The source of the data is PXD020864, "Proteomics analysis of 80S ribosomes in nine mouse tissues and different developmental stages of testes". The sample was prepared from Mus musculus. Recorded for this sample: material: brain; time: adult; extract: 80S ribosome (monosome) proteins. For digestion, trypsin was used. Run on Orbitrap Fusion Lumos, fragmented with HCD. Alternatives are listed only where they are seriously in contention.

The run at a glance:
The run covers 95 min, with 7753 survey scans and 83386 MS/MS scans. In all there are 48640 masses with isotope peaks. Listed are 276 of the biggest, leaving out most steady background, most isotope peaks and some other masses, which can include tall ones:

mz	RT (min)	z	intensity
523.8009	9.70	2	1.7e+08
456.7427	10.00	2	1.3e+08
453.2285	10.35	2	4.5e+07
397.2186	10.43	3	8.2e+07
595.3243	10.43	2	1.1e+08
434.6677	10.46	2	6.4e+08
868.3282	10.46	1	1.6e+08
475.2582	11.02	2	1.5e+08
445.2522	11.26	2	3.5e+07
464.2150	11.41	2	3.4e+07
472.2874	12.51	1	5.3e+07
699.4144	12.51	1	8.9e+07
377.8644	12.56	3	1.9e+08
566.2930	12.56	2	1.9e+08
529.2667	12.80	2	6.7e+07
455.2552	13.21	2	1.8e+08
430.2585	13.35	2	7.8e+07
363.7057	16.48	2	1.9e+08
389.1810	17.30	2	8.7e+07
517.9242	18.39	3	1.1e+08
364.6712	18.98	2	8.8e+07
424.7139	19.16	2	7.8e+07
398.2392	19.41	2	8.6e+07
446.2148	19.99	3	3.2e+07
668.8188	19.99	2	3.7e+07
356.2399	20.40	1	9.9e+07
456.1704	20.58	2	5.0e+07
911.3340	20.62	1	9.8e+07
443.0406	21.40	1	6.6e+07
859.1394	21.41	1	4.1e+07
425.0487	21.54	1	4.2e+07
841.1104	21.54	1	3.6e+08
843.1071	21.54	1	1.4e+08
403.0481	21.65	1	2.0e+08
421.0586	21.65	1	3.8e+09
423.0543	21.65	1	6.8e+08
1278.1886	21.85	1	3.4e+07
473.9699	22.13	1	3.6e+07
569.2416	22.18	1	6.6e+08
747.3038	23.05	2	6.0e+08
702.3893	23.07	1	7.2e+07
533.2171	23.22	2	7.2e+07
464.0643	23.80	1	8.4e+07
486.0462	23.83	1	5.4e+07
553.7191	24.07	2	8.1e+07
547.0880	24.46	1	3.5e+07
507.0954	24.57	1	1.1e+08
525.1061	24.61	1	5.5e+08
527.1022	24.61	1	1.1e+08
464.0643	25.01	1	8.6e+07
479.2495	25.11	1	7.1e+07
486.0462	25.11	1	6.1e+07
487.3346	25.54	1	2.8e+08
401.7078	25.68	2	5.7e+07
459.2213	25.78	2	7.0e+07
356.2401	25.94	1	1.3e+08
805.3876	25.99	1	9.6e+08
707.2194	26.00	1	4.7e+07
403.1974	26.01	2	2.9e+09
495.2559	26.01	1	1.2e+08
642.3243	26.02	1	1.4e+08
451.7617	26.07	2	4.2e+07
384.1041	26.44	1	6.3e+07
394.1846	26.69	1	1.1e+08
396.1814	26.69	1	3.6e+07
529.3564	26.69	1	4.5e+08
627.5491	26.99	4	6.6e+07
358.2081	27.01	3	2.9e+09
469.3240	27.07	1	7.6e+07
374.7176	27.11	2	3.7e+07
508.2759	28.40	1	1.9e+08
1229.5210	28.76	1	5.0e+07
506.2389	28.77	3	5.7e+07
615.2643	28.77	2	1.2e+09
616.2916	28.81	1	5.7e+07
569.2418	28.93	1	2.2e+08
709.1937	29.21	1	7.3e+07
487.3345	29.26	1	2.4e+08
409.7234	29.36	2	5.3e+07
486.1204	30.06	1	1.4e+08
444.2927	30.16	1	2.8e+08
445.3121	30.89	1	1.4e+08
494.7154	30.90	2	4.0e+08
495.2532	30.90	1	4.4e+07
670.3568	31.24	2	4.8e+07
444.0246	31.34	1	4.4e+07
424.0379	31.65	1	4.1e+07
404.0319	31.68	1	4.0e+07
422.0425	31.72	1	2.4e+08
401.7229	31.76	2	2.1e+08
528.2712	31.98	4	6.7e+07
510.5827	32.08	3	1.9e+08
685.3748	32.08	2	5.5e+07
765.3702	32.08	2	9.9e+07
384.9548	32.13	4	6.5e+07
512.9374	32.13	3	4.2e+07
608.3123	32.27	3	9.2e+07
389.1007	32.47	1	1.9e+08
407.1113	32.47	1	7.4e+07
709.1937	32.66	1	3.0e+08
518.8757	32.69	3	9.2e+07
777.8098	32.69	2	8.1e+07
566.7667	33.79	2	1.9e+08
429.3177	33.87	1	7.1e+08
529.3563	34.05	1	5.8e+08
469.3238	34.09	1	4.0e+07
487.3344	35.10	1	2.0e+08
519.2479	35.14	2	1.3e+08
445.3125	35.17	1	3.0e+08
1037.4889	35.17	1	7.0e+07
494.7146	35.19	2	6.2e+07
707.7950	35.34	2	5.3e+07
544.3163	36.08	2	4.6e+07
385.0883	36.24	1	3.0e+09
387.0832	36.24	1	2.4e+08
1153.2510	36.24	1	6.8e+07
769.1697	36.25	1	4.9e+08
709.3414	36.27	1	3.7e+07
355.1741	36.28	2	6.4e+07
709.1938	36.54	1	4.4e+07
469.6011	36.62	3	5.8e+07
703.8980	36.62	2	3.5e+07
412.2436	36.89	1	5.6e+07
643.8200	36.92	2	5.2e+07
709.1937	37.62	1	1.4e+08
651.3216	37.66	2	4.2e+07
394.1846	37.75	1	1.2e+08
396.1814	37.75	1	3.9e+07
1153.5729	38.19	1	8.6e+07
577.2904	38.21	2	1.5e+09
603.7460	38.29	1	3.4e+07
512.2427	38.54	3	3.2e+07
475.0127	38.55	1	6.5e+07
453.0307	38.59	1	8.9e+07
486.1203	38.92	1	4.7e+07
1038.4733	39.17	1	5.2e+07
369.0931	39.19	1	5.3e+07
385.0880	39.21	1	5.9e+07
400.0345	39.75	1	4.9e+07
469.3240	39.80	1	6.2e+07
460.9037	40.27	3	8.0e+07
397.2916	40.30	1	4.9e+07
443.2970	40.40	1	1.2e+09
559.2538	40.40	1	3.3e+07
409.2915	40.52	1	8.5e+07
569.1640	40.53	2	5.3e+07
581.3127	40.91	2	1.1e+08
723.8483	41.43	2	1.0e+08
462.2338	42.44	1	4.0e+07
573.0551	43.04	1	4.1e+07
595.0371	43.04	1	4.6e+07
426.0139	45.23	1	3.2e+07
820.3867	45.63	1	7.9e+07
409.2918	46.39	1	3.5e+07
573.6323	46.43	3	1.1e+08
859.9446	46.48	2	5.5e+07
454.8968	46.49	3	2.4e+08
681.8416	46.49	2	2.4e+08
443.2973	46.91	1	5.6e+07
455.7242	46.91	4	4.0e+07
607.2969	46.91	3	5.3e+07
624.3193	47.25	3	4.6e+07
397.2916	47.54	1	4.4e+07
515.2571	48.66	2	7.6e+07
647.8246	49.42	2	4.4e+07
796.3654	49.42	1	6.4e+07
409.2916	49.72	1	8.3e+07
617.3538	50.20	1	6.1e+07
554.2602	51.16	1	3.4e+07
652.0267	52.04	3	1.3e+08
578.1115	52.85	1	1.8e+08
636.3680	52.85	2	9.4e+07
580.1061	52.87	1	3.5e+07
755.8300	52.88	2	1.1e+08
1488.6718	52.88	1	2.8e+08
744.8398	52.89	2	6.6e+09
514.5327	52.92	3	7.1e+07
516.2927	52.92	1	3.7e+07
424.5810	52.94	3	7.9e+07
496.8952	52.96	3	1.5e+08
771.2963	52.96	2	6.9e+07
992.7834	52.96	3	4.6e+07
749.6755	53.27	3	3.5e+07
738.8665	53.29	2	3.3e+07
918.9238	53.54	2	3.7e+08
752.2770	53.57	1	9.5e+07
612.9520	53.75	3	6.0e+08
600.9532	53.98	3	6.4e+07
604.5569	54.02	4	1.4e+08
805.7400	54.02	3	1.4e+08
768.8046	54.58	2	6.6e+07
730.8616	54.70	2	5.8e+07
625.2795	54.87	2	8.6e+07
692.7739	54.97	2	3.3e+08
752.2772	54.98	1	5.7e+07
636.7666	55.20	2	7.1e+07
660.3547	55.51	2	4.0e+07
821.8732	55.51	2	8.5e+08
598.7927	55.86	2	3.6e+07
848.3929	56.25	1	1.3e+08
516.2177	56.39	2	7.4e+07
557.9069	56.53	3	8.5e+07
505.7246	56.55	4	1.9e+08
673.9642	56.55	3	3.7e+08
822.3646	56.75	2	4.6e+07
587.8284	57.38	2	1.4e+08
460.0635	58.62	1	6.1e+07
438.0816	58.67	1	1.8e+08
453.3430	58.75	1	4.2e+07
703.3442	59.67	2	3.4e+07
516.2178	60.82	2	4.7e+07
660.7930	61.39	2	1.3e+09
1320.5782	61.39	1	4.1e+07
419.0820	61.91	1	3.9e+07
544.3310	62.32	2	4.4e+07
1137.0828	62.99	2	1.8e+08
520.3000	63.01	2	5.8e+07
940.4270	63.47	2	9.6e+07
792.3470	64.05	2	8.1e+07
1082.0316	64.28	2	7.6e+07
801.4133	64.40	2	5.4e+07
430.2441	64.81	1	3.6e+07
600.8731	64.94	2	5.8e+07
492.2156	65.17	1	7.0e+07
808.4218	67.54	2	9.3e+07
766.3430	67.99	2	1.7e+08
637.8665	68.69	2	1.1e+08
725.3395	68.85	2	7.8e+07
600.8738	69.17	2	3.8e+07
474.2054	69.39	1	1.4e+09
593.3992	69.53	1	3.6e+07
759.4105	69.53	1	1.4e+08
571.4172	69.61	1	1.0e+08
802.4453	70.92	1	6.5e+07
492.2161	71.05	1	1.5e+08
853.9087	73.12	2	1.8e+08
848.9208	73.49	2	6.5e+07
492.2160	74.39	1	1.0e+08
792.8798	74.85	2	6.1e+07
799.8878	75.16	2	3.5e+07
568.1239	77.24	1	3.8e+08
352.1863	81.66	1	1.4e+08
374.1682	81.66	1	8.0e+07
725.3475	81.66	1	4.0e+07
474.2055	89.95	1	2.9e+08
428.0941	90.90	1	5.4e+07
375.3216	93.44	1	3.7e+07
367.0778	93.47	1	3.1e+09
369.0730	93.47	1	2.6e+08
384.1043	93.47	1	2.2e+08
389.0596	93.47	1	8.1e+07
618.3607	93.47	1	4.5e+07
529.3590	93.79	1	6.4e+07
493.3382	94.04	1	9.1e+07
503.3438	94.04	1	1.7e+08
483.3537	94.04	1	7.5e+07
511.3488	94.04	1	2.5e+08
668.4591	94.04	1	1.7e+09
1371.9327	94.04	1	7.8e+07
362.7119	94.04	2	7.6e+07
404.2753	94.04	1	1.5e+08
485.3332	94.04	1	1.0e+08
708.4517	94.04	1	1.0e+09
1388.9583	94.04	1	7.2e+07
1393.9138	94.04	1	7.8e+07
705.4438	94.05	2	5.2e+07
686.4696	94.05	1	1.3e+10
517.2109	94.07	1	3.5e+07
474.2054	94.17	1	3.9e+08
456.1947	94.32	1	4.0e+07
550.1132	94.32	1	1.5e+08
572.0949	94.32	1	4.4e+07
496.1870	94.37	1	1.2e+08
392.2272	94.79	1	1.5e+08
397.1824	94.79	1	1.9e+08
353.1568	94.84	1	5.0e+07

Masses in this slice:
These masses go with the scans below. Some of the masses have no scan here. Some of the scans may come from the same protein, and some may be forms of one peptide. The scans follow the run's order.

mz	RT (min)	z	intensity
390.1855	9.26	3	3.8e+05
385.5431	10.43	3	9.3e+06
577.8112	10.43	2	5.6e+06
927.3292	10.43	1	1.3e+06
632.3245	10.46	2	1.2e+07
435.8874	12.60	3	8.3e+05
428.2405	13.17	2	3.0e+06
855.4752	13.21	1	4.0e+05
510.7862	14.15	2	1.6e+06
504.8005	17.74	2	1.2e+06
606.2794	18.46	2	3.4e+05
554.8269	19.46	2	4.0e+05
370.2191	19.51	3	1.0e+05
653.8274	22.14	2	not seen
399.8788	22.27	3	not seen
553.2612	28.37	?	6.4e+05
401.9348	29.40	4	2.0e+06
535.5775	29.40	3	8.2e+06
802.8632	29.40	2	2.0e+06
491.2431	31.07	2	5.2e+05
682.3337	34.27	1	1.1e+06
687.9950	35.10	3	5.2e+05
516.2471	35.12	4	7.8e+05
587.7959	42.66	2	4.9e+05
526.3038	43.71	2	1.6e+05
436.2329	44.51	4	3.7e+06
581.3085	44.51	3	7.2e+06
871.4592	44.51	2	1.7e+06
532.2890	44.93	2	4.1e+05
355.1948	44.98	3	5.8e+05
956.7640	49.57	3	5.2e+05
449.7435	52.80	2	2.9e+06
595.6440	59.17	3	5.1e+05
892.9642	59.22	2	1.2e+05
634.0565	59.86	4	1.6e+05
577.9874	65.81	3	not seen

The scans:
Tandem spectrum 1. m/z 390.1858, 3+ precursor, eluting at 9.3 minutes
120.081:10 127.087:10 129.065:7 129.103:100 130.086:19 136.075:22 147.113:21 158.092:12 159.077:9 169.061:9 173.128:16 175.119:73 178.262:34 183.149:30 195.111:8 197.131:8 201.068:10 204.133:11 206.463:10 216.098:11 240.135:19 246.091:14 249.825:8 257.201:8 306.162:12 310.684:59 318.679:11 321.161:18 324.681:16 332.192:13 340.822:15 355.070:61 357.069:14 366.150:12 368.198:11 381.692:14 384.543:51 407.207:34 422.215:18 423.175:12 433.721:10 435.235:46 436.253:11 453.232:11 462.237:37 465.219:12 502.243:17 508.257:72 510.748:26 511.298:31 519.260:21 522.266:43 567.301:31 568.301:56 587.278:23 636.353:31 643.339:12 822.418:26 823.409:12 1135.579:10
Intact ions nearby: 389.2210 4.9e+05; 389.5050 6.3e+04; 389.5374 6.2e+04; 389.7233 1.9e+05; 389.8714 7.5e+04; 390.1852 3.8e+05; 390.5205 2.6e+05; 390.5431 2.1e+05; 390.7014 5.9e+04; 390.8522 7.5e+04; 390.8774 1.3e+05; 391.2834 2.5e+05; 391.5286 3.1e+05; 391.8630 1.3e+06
Suggested sequence: MNTGEKTTMR
Certainty: 99%
From: Syntaxin-binding protein 1 (Stxbp1, O08599)
Fragment annotation:
175.119  y1 +R
306.162  y2 +M
407.207  y3 +T
508.257  y4 +T
636.353  y5 +K
318.679  y5++
822.418  y7 +GE
462.237  y8++ +T
519.260  y9++ +N
246.091  b2 +MN
158.092  y1-NH3
453.232  y8-H2O++
510.748  y9-NH3++

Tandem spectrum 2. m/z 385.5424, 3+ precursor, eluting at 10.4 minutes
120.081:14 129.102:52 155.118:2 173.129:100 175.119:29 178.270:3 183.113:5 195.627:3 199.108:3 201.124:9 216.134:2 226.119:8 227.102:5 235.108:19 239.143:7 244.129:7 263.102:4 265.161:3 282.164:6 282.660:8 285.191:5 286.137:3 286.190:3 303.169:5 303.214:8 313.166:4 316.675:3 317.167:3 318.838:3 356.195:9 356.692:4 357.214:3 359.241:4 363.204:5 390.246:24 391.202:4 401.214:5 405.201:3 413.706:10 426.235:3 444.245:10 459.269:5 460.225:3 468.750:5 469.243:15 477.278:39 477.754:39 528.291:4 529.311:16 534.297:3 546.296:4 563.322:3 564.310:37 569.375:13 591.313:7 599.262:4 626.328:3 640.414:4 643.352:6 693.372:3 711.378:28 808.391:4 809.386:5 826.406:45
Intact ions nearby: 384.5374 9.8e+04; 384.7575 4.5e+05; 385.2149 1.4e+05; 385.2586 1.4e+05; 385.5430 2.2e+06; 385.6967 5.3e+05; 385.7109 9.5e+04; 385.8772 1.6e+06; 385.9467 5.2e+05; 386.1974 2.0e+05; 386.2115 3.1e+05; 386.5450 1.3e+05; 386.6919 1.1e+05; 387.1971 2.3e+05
Suggested sequence: SLKDFSSSKR
Certainty: 99%
From: Syntaxin-binding protein 1 (Stxbp1, O08599)
Fragment annotation:
175.119  y1 +R
303.214  y2 +K
390.246  y3 +S
195.627  y3++
477.278  y4 +S
239.143  y4++
564.310  y5 +S
282.660  y5++
711.378  y6 +F
356.195  y6++
826.406  y7 +D
413.706  y7++
477.754  y8++ +K
318.838  y8+++
534.297  y9++ +L
201.124  b2 +SL
444.245  b4 +KD
591.313  b5 +F
286.190  y2-NH3
459.269  y4-H2O
546.296  y5-H2O
693.372  y6-H2O
808.391  y7-H2O
809.386  y7-NH3
468.750  y8-H2O++
469.243  y8-NH3++
183.113  b2-H2O
426.235  b4-H2O
173.129  a2
563.322  a5
216.134  internal SK
235.108  internal FS
244.129  internal KD
263.102  internal DF
303.169  internal SSK
357.214  internal LKD
120.081  imm F

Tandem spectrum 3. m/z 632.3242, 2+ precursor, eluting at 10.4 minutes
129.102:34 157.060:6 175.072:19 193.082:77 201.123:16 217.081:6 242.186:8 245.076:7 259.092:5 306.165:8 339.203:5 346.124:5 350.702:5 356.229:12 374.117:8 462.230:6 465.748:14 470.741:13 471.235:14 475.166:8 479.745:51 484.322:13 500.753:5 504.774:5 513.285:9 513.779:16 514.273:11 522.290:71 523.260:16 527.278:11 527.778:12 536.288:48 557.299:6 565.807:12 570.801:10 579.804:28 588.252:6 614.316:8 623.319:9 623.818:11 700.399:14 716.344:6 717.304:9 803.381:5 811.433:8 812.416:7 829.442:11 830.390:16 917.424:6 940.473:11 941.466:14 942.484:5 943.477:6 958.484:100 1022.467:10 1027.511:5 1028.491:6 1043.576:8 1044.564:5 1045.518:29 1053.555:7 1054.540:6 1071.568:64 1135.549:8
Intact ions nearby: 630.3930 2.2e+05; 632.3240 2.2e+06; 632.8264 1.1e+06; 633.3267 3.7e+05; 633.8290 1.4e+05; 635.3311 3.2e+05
Suggested sequence: KLNKTDEEISS
Certainty: 99%
From: Syntaxin-binding protein 1 (Stxbp1, O08599)
Fragment annotation:
193.082  y2 +SS
306.165  y3 +I
1022.467  y9
1135.549  y10 +L
242.186  b2 +KL
356.229  b3 +N
484.322  b4 +K
700.399  b6 +TD
350.702  b6++
829.442  b7 +E
958.484  b8 +E
479.745  b8++
1071.568  b9 +I
536.288  b9++
579.804  b10++ +S
175.072  y2-H2O
339.203  b3-NH3
811.433  b7-H2O
812.416  b7-NH3
940.473  b8-H2O
941.466  b8-NH3
470.741  b8-H2O++
471.235  b8-NH3++
1053.555  b9-H2O
1054.540  b9-NH3
527.278  b9-H2O++
527.778  b9-NH3++
570.801  b10-H2O++
1043.576  a9
623.319  precursor-H2O++
201.123  internal IS
217.081  internal TD
245.076  internal DE
259.092  internal EE
346.124  internal TDE
374.117  internal DEE
475.166  internal TDEE
623.818  precursor-H2O++ M+1

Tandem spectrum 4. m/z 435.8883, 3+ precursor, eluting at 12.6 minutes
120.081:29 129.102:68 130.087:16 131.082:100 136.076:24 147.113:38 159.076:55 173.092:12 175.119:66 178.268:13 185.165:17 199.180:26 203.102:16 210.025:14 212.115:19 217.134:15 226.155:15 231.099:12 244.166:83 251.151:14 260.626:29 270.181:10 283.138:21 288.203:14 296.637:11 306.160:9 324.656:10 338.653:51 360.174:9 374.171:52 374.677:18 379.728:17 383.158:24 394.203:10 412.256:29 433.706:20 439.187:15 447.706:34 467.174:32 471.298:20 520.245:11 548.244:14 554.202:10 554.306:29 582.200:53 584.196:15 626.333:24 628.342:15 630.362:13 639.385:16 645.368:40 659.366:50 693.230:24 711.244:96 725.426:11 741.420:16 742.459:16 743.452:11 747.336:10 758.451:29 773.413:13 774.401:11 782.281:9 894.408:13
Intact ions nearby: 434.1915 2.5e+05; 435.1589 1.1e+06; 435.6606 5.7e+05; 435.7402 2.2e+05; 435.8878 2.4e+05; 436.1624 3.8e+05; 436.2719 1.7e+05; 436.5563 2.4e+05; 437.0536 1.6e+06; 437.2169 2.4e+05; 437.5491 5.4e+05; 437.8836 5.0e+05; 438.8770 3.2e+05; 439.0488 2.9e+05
Suggested sequence: HLC[+57.0215]HQAFPAPK
Certainty: 99%
From: Atlastin-1 (Atl1, Q8BH66)
Fragment annotation:
147.113  y1 +K
244.166  y2 +P
412.256  y4 +PA
630.362  y6 +AF
251.151  b2 +HL
548.244  b4 +C[+57.0215]H
338.653  b5++ +Q
747.336  b6 +A
374.171  b6++
894.408  b7 +F
447.706  b7++
129.102  y1-H2O
130.087  y1-NH3
226.155  y2-H2O
520.245  a4
120.081  imm F

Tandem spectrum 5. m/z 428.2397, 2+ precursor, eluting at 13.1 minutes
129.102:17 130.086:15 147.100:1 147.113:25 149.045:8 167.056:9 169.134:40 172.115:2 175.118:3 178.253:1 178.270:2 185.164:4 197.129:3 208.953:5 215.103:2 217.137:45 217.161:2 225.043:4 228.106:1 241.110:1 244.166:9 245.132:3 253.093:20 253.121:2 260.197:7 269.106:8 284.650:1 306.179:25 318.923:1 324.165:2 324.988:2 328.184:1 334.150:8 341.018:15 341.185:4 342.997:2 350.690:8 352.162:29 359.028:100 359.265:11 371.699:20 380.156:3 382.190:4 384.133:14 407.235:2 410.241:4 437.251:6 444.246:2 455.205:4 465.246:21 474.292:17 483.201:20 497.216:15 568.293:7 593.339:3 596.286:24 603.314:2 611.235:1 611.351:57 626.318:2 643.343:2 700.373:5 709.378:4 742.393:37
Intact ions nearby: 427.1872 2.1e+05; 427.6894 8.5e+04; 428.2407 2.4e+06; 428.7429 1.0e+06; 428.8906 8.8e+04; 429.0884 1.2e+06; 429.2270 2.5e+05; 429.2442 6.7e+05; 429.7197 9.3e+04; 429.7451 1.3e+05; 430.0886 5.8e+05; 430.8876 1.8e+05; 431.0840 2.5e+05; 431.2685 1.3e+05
Suggested sequence: IMHDVIK
Certainty: 99%
From: Syntaxin-binding protein 1 (Stxbp1, O08599)
Fragment annotation:
147.113  y1 +K
260.197  y2 +I
359.265  y3 +V
474.292  y4 +D
611.351  y5 +H
306.179  y5++
742.393  y6 +M
371.699  y6++
245.132  b2 +IM
382.190  b3 +H
497.216  b4 +D
596.286  b5 +V
129.102  y1-H2O
130.086  y1-NH3
593.339  y5-H2O
217.137  a2
568.293  a5
215.103  internal DV
241.110  internal MH-CO
253.093  internal HD
269.106  internal MH
328.184  internal DVI
352.162  internal HDV
384.133  internal MHD
465.246  internal HDVI
483.201  internal MHDV

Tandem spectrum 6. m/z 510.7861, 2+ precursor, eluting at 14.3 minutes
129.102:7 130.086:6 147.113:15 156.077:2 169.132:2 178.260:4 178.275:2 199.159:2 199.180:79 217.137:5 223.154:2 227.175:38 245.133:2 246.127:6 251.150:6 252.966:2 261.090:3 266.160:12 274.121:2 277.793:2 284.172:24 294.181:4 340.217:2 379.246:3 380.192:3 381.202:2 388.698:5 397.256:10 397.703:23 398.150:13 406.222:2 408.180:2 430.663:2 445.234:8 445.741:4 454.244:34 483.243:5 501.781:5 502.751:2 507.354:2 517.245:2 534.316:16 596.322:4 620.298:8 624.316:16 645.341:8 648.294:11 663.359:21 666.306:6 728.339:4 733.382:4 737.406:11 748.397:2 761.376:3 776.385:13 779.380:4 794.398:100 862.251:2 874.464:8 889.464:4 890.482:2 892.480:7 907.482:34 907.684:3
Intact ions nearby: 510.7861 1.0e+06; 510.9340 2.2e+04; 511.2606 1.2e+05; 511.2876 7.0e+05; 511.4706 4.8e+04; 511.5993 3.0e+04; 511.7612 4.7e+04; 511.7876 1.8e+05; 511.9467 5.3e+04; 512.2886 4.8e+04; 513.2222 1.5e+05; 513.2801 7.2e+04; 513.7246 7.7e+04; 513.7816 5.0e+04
Suggested sequence: ILMEHIHK
Certainty: 99%
From: Large ribosomal subunit protein eL19 (Rpl19, P84099)
Fragment annotation:
147.113  y1 +K
284.172  y2 +H
397.256  y3 +I
534.316  y4 +H
663.359  y5 +E
794.398  y6 +M
397.703  y6++
907.482  y7 +L
454.244  y7++
227.175  b2 +IL
624.316  b5 +MEH
737.406  b6 +I
874.464  b7 +H
129.102  y1-H2O
130.086  y1-NH3
266.160  y2-H2O
379.246  y3-H2O
645.341  y5-H2O
776.385  y6-H2O
388.698  y6-H2O++
889.464  y7-H2O
199.180  a2
596.322  a5
501.781  precursor-H2O++
217.137  internal LM-CO
223.154  internal HI-CO
245.133  internal LM
251.150  internal HI
261.090  internal ME
380.192  internal EHI
398.150  internal MEH

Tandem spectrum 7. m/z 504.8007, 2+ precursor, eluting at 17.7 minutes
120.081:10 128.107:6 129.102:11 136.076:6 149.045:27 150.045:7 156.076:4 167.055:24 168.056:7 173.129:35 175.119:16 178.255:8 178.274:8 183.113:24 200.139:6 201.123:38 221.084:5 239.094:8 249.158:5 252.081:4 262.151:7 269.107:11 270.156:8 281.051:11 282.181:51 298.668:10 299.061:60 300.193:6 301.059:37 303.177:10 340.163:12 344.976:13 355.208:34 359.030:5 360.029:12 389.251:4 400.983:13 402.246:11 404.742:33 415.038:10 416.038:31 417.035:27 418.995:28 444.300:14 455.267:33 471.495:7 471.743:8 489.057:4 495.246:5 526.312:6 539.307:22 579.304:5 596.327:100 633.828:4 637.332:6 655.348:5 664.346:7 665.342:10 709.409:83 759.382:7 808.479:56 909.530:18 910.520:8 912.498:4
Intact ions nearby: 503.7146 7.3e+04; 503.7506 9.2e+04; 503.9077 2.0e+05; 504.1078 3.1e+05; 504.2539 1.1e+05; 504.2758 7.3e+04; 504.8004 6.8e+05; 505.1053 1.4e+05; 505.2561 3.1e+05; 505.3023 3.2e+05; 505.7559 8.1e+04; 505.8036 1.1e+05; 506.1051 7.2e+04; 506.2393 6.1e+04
Suggested sequence: VTVLGHVQR
Certainty: 99%
From: ATP-dependent 6-phosphofructokinase, muscle type (Pfkm, P47857) (or a close relative)
Fragment annotation:
175.119  y1 +R
303.177  y2 +Q
402.246  y3 +V
539.307  y4 +H
270.156  y4++
596.327  y5 +G
298.668  y5++
709.409  y6 +L
355.208  y6++
808.479  y7 +V
404.742  y7++
909.530  y8 +T
455.267  y8++
201.123  b2 +VT
300.193  b3 +V
579.304  y5-NH3
183.113  b2-H2O
282.181  b3-H2O
173.129  a2

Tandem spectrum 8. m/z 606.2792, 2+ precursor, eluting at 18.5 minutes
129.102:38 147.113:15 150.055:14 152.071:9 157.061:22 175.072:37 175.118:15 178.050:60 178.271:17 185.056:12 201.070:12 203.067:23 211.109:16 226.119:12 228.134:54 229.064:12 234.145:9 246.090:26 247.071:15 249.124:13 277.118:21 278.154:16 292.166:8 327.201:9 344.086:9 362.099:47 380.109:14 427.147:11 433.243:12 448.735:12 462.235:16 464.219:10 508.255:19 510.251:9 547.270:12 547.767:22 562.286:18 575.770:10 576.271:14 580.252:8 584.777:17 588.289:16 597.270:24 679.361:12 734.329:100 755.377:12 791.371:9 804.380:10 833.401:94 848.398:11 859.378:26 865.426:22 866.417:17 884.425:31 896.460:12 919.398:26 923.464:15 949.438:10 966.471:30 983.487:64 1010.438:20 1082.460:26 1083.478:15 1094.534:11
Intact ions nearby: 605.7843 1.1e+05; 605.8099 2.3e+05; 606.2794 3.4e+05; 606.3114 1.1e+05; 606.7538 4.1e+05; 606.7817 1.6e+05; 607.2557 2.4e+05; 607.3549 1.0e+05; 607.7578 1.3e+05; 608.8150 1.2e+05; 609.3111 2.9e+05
Suggested sequence: MNTGEK[+43.0058]TTMR
Certainty: 40%
From: Syntaxin-binding protein 1 (Stxbp1, O08599), if the peptide is right
Fragment annotation:
175.118  y1 +R
508.255  y4 +TTM
679.361  y5 +K[+43.0058]
865.426  y7 +GE
966.471  y8 +T
246.090  b2 +MN
791.371  y6-NH3
848.398  y7-NH3
949.438  y8-NH3
229.064  b2-NH3
597.270  precursor-H2O++

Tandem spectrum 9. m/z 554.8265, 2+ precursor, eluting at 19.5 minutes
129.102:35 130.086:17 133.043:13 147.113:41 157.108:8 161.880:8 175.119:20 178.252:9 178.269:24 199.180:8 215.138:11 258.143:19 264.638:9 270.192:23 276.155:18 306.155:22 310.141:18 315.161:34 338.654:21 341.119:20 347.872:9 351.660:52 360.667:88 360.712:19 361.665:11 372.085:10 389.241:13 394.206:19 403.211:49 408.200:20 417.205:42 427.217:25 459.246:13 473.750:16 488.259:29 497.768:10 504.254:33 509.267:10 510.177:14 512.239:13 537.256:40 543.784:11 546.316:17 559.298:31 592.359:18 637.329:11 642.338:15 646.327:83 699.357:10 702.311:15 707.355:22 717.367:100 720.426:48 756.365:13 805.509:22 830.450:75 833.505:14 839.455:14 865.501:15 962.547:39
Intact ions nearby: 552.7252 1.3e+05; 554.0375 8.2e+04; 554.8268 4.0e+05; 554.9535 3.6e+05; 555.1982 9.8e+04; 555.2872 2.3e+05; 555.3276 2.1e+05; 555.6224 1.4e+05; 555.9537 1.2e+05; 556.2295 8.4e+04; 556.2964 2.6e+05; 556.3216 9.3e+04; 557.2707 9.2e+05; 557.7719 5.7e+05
Suggested sequence: RLPPQQIEK
Certainty: 99%
From: F-actin-capping protein subunit beta (Capzb, P47757)
Fragment annotation:
147.113  y1 +K
276.155  y2 +E
389.241  y3 +I
839.455  y7
270.192  b2 +RL
592.359  b5 +PPQ
720.426  b6 +Q
360.712  b6++
833.505  b7 +I
962.547  b8 +E
129.102  y1-H2O
130.086  y1-NH3
258.143  y2-H2O
805.509  a7
546.316  precursor-NH3++
Probably mixed in: HALHC[+57.0215]TILASAGQQR (3+, m/z 554.96): y1 175.119, b4 459.246, y4 488.259, y5 559.298, y6 646.327, y7 717.367, y8 830.450

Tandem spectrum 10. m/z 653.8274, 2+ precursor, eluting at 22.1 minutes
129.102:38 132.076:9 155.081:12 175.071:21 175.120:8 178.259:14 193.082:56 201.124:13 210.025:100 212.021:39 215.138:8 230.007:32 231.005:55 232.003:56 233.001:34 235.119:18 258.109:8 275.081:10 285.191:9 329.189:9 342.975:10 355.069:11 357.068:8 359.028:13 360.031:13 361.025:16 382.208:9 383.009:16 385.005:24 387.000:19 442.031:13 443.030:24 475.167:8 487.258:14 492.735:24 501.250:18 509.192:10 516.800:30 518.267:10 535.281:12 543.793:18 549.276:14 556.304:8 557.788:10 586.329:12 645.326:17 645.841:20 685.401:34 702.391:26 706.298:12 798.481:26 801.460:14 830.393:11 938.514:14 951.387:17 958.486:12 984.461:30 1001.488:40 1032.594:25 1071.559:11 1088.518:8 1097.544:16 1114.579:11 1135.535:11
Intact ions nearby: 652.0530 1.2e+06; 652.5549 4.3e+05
Suggested sequence: K[+43.0058]LNKTDEEISS
Certainty: 20%
Could also be: [+43.0058]-KLNKTDEEISS (15%)
From: Syntaxin-binding protein 1 (Stxbp1, O08599), if the peptide is right
Fragment annotation, assuming the first:
193.082  y2 +SS
1135.535  y10
285.191  b2 +K[+43.0058]L
1001.488  b8
501.250  b8++
1114.579  b9 +I
557.788  b9++
175.071  y2-H2O
382.208  b3-NH3
984.461  b8-NH3
492.735  b8-NH3++
1097.544  b9-NH3
549.276  b9-NH3++
645.326  precursor-NH3++
475.167  internal TDEE

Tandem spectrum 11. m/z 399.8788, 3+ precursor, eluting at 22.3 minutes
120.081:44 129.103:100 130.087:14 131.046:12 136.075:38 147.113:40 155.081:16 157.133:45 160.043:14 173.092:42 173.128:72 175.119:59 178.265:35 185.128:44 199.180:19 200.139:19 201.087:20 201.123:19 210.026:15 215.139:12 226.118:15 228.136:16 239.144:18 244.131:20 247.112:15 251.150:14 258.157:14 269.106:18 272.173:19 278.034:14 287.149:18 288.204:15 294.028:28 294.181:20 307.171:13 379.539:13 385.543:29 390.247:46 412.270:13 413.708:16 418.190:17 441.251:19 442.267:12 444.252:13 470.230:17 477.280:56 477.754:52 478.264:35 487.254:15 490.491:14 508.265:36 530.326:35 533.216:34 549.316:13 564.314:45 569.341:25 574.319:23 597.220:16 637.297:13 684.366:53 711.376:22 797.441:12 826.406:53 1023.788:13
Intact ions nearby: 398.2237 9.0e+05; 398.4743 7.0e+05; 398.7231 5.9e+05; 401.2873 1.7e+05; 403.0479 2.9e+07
Compared with scan 2, this peptide measures about 43.01 Da heavier. Shared peaks include scan 2's y3, y4, y4++, y5, y6, y7, y7++ and y8++. Shifted by that mass: scan 2's b2 to 244.131, b4 to 487.254.
Suggested sequence: [+43.0058]-SLKDFSSSKR
Certainty: 80%
From: Syntaxin-binding protein 1 (Stxbp1, O08599), if the peptide is right
Fragment annotation:
175.119  y1 +R
390.247  y3 +SK
477.280  y4 +S
239.144  y4++
564.314  y5 +S
711.376  y6 +F
826.406  y7 +D
413.708  y7++
477.754  y8++ +K
131.046  b1 +[+43.0058]-S
244.131  b2 +L
487.254  b4 +KD
226.118  b2-H2O
470.230  b4-NH3
120.081  imm F

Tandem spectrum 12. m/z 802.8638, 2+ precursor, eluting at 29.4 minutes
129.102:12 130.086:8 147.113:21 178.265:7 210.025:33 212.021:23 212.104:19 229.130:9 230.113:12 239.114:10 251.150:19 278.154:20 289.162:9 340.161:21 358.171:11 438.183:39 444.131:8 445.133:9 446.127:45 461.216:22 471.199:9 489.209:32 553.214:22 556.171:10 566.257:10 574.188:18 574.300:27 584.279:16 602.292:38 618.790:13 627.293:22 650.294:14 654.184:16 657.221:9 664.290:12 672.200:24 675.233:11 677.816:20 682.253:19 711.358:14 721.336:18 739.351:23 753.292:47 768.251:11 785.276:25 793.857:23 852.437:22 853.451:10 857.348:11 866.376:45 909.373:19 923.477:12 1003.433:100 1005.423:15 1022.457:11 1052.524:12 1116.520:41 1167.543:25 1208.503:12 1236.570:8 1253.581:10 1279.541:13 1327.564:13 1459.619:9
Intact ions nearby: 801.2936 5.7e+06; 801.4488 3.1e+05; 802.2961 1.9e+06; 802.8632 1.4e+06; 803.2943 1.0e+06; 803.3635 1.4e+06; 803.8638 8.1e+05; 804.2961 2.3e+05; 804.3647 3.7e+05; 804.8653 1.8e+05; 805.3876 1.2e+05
Suggested sequence: YSTHLHLAEDC[+57.0215]MK
Certainty: 99%
From: Syntaxin-binding protein 1 (Stxbp1, O08599)
Fragment annotation:
147.113  y1 +K
278.154  y2 +M
438.183  y3 +C[+57.0215]
553.214  y4 +D
682.253  y5 +E
753.292  y6 +A
866.376  y7 +L
1003.433  y8 +H
1116.520  y9 +L
1253.581  y10 +H
627.293  y10++
677.816  y11++ +T
721.336  y12++ +S
489.209  b4
602.292  b5 +L
739.351  b6 +H
852.437  b7 +L
923.477  b8 +A
1052.524  b9 +E
1167.543  b10 +D
584.279  b10++
1327.564  b11 +C[+57.0215]
664.290  b11++
129.102  y1-H2O
130.086  y1-NH3
471.199  b4-H2O
461.216  a4
574.300  a5
711.358  a6
793.857  precursor-H2O++
239.114  internal TH
251.150  internal HL

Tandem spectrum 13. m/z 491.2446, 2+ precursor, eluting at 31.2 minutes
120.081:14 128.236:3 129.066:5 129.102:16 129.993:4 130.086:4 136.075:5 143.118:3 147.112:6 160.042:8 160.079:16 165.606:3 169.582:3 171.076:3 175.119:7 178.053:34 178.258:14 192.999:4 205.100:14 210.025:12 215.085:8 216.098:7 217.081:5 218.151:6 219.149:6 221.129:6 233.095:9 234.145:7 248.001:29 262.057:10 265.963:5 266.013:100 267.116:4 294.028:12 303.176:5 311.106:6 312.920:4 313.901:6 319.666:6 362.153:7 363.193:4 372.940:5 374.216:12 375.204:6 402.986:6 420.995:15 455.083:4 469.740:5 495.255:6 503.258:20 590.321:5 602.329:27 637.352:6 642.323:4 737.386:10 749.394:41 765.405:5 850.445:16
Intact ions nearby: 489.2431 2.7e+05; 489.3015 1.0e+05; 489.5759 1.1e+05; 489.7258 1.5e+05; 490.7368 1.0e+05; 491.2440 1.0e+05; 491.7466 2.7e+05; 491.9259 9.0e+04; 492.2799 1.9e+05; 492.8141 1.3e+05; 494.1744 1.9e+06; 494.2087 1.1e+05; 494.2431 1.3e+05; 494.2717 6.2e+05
Suggested sequence: MTFVEAQR
Certainty: 99%
From: Hyaluronan and proteoglycan link protein 4 (Hapln4, Q80WM4)
Fragment annotation:
175.119  y1 +R
303.176  y2 +Q
374.216  y3 +A
503.258  y4 +E
602.329  y5 +V
749.394  y6 +F
375.204  y6++
850.445  y7 +T
233.095  b2 +MT
215.085  b2-H2O
362.153  b3-H2O
205.100  a2
120.081  imm F

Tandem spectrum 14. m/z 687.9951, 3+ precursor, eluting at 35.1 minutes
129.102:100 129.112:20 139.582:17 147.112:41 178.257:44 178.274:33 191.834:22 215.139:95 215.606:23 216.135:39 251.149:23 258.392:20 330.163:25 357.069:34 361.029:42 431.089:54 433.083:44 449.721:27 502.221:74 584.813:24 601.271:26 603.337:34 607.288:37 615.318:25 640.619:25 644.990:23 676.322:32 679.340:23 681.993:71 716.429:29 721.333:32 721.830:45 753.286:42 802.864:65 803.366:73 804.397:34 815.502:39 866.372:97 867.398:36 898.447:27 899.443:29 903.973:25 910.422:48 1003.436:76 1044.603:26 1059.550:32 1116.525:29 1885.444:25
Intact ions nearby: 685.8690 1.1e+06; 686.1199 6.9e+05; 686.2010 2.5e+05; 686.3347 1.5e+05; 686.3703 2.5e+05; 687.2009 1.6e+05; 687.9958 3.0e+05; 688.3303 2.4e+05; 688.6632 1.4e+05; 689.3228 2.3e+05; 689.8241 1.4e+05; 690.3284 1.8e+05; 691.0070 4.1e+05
Relative to scan 12, the neutral mass is about 457.25 Da heavier. Recurring here: that scan's y1, y6, y7, y8, y9 and y12++. Moved by the same mass: that scan's b5 to 1059.550 (b9 here).
Suggested sequence: ELSKYSTHLHLAEDC[+57.0215]MK
Certainty: 99%
From: Syntaxin-binding protein 1 (Stxbp1, O08599)
Fragment annotation:
147.112  y1 +K
139.582  y2++ +M
753.286  y6
866.372  y7 +L
1003.436  y8 +H
502.221  y8++
1116.525  y9 +L
721.333  y12++ +STH
802.864  y13++ +Y
910.422  y15++ +SK
607.288  y15+++
330.163  b3 +ELS
1059.550  b9
129.102  y1-H2O
804.397  b14-NH3++
215.139  a2
681.993  precursor-H2O+++
216.135  internal SK
251.149  internal HL
721.830  y12++ M+1
803.366  y13++ M+1

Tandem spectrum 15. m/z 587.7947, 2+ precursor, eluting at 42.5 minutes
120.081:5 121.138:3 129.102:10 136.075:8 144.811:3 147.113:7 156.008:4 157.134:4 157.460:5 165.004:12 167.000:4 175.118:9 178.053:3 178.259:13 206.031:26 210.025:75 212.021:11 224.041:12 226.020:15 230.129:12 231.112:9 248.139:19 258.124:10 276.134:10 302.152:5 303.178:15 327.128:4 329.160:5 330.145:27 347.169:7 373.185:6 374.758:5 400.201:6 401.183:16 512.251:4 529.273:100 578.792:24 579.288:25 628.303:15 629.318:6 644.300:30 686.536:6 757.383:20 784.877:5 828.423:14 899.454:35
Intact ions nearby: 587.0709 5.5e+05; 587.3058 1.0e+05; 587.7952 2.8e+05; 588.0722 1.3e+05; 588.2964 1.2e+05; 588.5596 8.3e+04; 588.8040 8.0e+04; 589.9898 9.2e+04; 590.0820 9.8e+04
Suggested sequence: QFAALDPEQR
Certainty: 99%
From: PHD finger protein 24 (Phf24, Q80TL4)
Fragment annotation:
175.118  y1 +R
303.178  y2 +Q
529.273  y4 +PE
644.300  y5 +D
757.383  y6 +L
828.423  y7 +A
899.454  y8 +A
276.134  b2 +QF
347.169  b3 +A
512.251  y4-NH3
258.124  b2-H2O
329.160  b3-H2O
330.145  b3-NH3
400.201  b4-H2O
401.183  b4-NH3
628.303  b6-H2O
248.139  a2
578.792  precursor-H2O++
579.288  precursor-NH3++
120.081  imm F

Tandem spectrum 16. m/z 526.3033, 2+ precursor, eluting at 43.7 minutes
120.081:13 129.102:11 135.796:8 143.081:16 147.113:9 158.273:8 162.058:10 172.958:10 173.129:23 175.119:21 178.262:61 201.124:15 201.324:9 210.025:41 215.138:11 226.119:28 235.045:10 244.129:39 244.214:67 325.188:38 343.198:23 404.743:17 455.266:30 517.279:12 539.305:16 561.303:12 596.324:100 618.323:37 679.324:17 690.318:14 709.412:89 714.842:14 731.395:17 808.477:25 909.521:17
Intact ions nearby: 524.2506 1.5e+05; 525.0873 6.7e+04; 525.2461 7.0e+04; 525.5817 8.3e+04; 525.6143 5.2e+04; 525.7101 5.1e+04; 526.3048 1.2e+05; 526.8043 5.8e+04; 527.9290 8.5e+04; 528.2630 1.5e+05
Against scan 7, the neutral mass is about 43.01 Da heavier. Shared peaks include scan 7's y1, y4, y5, y6, y7, y7++, y8 and y8++. Shifted by that mass: scan 7's b2 to 244.129, b3 to 343.198.
Suggested sequence: [+43.0058]-VTVLGHVQR
Certainty: 80%
From: ATP-dependent 6-phosphofructokinase, muscle type (Pfkm, P47857) (or a close relative), if the peptide is right
Fragment annotation:
175.119  y1 +R
539.305  y4 +HVQ
596.324  y5 +G
709.412  y6 +L
808.477  y7 +V
404.743  y7++
909.521  y8 +T
455.266  y8++
143.081  b1 +[+43.0058]-V
244.129  b2 +T
343.198  b3 +V
226.119  b2-H2O
325.188  b3-H2O
173.129  internal TV-CO
201.124  internal TV

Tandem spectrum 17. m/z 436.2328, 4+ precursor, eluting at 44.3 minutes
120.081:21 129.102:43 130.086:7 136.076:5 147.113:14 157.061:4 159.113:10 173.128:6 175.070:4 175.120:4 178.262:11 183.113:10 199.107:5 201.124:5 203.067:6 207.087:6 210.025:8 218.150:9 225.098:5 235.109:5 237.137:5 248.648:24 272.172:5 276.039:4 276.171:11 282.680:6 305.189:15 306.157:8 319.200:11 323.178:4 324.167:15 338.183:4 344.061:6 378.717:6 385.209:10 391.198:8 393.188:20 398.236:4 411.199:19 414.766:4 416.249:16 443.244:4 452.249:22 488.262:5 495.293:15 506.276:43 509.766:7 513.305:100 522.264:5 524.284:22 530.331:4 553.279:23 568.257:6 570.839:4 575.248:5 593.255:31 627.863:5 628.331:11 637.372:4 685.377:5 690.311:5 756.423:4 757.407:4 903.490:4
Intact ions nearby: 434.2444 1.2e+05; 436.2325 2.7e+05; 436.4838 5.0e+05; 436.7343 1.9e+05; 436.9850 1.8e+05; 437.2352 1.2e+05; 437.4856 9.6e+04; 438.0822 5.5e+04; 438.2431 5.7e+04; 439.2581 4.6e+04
Suggested sequence: SVHSLISDFKDPPTAK
Certainty: 99%
From: Syntaxin-binding protein 1 (Stxbp1, O08599)
Fragment annotation:
147.113  y1 +K
218.150  y2 +A
319.200  y3 +T
416.249  y4 +P
513.305  y5 +P
628.331  y6 +D
756.423  y7 +K
378.717  y7++
903.490  y8 +F
452.249  y8++
509.766  y9++ +D
553.279  y10++ +S
324.167  b3 +SVH
411.199  b4 +S
524.284  b5 +L
637.372  b6 +I
129.102  y1-H2O
130.086  y1-NH3
201.124  y2-NH3
398.236  y4-H2O
495.293  y5-H2O
443.244  y8-H2O++
306.157  b3-H2O
393.188  b4-H2O
506.276  b5-H2O
159.113  a2
175.070  internal SD-CO
199.107  internal PT
203.067  internal SD
207.087  internal HS-H2O
225.098  internal HS
237.137  internal VH
276.171  internal FK
338.183  internal HSL
391.198  internal DFK
120.081  imm F

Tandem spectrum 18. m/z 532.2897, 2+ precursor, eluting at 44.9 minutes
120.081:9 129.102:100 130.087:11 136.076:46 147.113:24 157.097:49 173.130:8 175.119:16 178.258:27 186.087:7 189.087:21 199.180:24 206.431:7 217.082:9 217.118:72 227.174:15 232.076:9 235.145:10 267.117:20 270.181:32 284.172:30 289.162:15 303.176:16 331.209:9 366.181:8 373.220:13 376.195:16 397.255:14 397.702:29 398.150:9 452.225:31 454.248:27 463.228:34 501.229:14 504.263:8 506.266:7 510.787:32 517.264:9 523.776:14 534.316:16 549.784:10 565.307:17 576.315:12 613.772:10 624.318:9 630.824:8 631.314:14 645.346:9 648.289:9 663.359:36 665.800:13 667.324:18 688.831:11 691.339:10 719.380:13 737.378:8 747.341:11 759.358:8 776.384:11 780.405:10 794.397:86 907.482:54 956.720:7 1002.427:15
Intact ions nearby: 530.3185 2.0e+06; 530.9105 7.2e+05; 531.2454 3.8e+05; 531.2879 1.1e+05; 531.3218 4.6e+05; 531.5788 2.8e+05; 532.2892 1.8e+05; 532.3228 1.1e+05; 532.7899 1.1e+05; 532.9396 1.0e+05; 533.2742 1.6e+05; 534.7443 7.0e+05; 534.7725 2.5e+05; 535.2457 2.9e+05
Relative to scan 6, this peptide measures about 43.01 Da heavier. Recurring here: scan 6's y2, y3, y4, y5, y6, y6++, y7 and y7++. Moved by the same mass: that scan's b2 to 270.181, b5 to 667.324, b6 to 780.405.
Suggested sequence: [+43.0058]-ILMEHIHK
Certainty: 85%
From: Large ribosomal subunit protein eL19 (Rpl19, P84099)
Fragment annotation:
147.113  y1 +K
284.172  y2 +H
397.255  y3 +I
534.316  y4 +H
663.359  y5 +E
794.397  y6 +M
397.702  y6++
907.482  y7 +L
454.248  y7++
157.097  b1 +[+43.0058]-I
270.181  b2 +L
667.324  b5 +MEH
780.405  b6 +I
130.087  y1-NH3
645.346  y5-H2O
776.384  y6-H2O
129.102  a1
523.776  precursor-NH3++
398.150  internal MEH

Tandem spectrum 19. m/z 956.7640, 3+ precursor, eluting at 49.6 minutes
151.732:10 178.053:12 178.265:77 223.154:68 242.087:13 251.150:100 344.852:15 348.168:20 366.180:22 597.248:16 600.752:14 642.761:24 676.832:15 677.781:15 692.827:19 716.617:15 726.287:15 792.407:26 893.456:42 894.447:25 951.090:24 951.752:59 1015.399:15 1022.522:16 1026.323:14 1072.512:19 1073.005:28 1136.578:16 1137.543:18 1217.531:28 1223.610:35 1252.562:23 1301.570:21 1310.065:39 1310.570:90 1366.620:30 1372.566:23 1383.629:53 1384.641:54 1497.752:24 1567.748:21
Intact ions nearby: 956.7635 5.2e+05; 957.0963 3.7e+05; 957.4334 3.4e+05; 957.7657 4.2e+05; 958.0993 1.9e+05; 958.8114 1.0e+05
Suggested sequence: HLDAC[+57.0215]ETMGNATAIC[+57.0215]SDKTGTLTMNR
Certainty: 99%
From: Plasma membrane calcium-transporting ATPase 1 (Atp2b1, G5E829) (or a close relative)
Fragment annotation:
792.407  y7
893.456  y8 +T
1136.578  y10 +DK
1223.610  y11 +S
1383.629  y12 +C[+57.0215]
1567.748  y14 +AI
251.150  b2 +HL
366.180  b3 +D
597.248  b5 +AC[+57.0215]
726.287  b6 +E
1015.399  b9 +TMG
600.752  b11++ +NA
1372.566  b13 +TA
1366.620  y12-NH3
348.168  b3-H2O
642.761  b12-NH3++
677.781  b13-H2O++
223.154  a2
951.090  precursor-NH3+++
1384.641  y12 M+1

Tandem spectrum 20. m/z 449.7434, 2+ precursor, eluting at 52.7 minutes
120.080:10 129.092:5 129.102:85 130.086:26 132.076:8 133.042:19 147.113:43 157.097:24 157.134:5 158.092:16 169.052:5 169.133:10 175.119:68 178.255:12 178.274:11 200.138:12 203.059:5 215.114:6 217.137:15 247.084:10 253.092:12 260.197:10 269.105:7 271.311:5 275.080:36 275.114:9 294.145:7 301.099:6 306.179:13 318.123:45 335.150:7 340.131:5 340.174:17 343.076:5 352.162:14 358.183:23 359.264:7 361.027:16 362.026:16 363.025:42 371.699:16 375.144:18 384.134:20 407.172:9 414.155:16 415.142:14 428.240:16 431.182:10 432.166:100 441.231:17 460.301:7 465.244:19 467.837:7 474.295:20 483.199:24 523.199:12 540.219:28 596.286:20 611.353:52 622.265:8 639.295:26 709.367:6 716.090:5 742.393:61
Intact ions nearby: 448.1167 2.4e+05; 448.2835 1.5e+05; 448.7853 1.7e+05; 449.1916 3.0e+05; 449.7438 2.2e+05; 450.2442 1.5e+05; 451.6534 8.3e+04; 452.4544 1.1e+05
Against scan 5, the neutral mass is about 43.01 Da heavier. The peaks in common include that scan's y1, y2, y3, y4, y5, y5++, y6 and y6++. Moved by the same mass: that scan's b4 to 540.219, b5 to 639.295.
Suggested sequence: [+43.0058]-IMHDVIK
Certainty: 85%
From: Syntaxin-binding protein 1 (Stxbp1, O08599)
Fragment annotation:
147.113  y1 +K
260.197  y2 +I
359.264  y3 +V
474.295  y4 +D
611.353  y5 +H
306.179  y5++
742.393  y6 +M
371.699  y6++
157.097  b1 +[+43.0058]-I
540.219  b4 +MHD
639.295  b5 +V
130.086  y1-NH3
129.102  a1
441.231  precursor-NH3++
352.162  internal HDV
384.134  internal MHD
465.244  internal HDVI
483.199  internal MHDV

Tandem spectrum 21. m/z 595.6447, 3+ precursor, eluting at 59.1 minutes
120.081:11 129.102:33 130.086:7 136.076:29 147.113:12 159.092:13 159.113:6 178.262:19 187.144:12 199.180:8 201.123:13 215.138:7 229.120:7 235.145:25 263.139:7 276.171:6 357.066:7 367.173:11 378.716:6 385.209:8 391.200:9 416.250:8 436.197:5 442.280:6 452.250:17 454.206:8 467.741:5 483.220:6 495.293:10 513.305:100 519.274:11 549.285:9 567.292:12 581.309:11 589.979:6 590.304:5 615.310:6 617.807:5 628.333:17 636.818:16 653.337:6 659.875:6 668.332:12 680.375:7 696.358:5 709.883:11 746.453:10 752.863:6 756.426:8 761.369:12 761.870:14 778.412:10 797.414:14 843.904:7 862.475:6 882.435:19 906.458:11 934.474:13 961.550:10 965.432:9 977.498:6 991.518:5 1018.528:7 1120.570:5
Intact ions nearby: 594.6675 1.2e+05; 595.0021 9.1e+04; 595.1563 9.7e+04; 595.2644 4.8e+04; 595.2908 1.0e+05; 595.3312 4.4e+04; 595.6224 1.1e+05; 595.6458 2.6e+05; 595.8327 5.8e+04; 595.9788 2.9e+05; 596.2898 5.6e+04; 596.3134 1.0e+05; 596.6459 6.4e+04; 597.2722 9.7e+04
Relative to scan 17, the neutral mass is about 43.01 Da heavier. Shared peaks include that scan's y1, y4, y5, y6, y7, y7++ and y8++. Shifted by that mass: that scan's b3 to 367.173, b4 to 454.206, b5 to 567.292, b6 to 680.375.
Suggested sequence: [+43.0058]-SVHSLISDFKDPPTAK
Certainty: 85%
From: Syntaxin-binding protein 1 (Stxbp1, O08599)
Fragment annotation:
147.113  y1 +K
416.250  y4 +PTA
513.305  y5 +P
628.333  y6 +D
756.426  y7 +K
378.716  y7++
452.250  y8++ +F
1018.528  y9 +D
709.883  y13++
778.412  y14++ +H
519.274  y14+++
367.173  b3 +[+43.0058]-SVH
454.206  b4 +S
567.292  b5 +L
680.375  b6 +I
882.435  b8 +SD
636.818  b11++ +FKD
129.102  y1-H2O
130.086  y1-NH3
201.123  y2-NH3
495.293  y5-H2O
436.197  b4-H2O
549.285  b5-H2O
589.979  precursor-NH3+++
276.171  internal FK
391.200  internal DFK
120.081  imm F

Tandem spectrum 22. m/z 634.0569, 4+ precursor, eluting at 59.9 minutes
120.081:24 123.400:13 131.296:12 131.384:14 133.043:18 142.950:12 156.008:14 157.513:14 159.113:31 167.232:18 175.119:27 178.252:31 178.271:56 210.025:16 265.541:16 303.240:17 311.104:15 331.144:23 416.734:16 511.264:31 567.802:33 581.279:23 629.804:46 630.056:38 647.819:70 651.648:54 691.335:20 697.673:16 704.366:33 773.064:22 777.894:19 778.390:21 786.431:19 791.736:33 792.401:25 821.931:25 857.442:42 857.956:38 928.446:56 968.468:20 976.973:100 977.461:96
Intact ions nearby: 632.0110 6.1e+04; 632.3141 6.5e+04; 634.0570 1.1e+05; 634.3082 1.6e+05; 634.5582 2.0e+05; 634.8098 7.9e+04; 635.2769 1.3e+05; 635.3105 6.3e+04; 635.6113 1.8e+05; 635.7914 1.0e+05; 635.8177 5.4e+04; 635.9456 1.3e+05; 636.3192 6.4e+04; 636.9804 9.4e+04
Suggested sequence: C[+57.0215]GILHPGEDFLC[+57.0215]LEGKDFNRR
Certainty: 99%
From: Plasma membrane calcium-transporting ATPase 1 (Atp2b1, G5E829)
Fragment annotation:
175.119  y1 +R
511.264  y8++
567.802  y9++ +L
647.819  y10++ +C[+57.0215]
704.366  y11++ +L
777.894  y12++ +F
928.446  y15++ +GED
976.973  y16++ +P
651.648  y16+++
791.736  y20+++
331.144  b3 +C[+57.0215]GI
581.279  b5 +LH
968.468  y16-NH3++
133.043  a1
629.804  precursor-NH3++++
120.081  imm F
630.056  precursor-NH3++++ M+1
778.390  y12++ M+1

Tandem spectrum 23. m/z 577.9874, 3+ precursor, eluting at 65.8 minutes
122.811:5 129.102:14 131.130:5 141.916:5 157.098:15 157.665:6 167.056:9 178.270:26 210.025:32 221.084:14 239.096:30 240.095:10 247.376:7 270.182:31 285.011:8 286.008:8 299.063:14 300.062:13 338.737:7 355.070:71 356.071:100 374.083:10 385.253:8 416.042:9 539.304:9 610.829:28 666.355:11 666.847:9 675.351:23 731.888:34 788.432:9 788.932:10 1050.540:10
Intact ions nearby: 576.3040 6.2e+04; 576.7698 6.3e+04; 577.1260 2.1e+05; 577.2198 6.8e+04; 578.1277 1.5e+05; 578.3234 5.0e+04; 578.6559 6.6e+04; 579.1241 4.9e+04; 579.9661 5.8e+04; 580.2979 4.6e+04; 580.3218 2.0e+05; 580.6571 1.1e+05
Suggested sequence: GVLMSKRQ[+0.9840]TVEQVQK
Certainty: 20%
Could also be: GVLMSKRQTVEQ[+0.9840]VQK (20%); GVLMSKRQTVEQVQ[+0.9840]K (15%)
From: PHD finger protein 24 (Phf24, Q80TL4), if the peptide is right
Fragment annotation, assuming the first:
731.888  y12++
788.432  y13++ +L
157.098  b2 +GV
270.182  b3 +L
129.102  a2
788.932  y13++ M+1

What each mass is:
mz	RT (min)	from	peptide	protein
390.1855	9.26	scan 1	MNTGEKTTMR	Stxbp1
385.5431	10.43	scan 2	SLKDFSSSKR	Stxbp1
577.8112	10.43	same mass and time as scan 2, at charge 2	SLKDFSSSKR	Stxbp1
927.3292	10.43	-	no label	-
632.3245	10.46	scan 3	KLNKTDEEISS	Stxbp1
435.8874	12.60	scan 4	HLC[+57.0215]HQAFPAPK	Atl1
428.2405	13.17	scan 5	IMHDVIK	Stxbp1
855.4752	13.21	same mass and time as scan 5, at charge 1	IMHDVIK	Stxbp1
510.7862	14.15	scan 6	ILMEHIHK	Rpl19
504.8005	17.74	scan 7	VTVLGHVQR	Pfkm (or a close relative)
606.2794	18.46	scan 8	MNTGEK[+43.0058]TTMR (only a guess)	Stxbp1, if the peptide is right
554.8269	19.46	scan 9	RLPPQQIEK	Capzb
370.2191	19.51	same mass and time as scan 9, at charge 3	RLPPQQIEK	Capzb
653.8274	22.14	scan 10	K[+43.0058]LNKTDEEISS (only a guess)	Stxbp1, if the peptide is right
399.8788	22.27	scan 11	[+43.0058]-SLKDFSSSKR (uncertain)	Stxbp1, if the peptide is right
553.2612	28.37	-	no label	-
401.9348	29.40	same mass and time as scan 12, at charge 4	YSTHLHLAEDC[+57.0215]MK	Stxbp1
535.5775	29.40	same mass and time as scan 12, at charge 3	YSTHLHLAEDC[+57.0215]MK	Stxbp1
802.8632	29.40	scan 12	YSTHLHLAEDC[+57.0215]MK	Stxbp1
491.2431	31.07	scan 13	MTFVEAQR	Hapln4
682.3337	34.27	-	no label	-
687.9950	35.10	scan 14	ELSKYSTHLHLAEDC[+57.0215]MK	Stxbp1
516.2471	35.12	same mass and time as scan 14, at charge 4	ELSKYSTHLHLAEDC[+57.0215]MK	Stxbp1
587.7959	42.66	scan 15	QFAALDPEQR	Phf24
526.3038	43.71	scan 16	[+43.0058]-VTVLGHVQR (uncertain)	Pfkm (or a close relative), if the peptide is right
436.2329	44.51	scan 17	SVHSLISDFKDPPTAK	Stxbp1
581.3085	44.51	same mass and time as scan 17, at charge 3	SVHSLISDFKDPPTAK	Stxbp1
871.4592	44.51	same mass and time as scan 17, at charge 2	SVHSLISDFKDPPTAK	Stxbp1
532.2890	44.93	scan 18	[+43.0058]-ILMEHIHK	Rpl19
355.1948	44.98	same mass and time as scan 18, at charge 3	[+43.0058]-ILMEHIHK	Rpl19
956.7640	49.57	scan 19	HLDAC[+57.0215]ETMGNATAIC[+57.0215]SDKTGTLTMNR	Atp2b1 (or a close relative)
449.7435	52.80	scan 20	[+43.0058]-IMHDVIK	Stxbp1
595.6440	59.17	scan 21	[+43.0058]-SVHSLISDFKDPPTAK	Stxbp1
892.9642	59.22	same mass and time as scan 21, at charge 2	[+43.0058]-SVHSLISDFKDPPTAK	Stxbp1
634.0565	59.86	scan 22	C[+57.0215]GILHPGEDFLC[+57.0215]LEGKDFNRR	Atp2b1
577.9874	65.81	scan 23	GVLMSKRQ[+0.9840]TVEQVQK (only a guess)	Phf24, if the peptide is right

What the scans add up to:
- Scans 1, 2, 3, 5, 12, 14, 17, 20 and 21: 7 peptides of Syntaxin-binding protein 1 (Stxbp1, O08599). These scans cover residues 14-20, 83-98, 306-325, 340-356 and 584-594 of its 594 residues. Scans 8, 10 and 11 may belong here too.
- Scans 19 and 22: 2 peptides of Plasma membrane calcium-transporting ATPase 1 (Atp2b1, G5E829). These scans cover residues 459-484 and 722-742 of its 1220 residues. 1 of the peptides could also come from a close relative.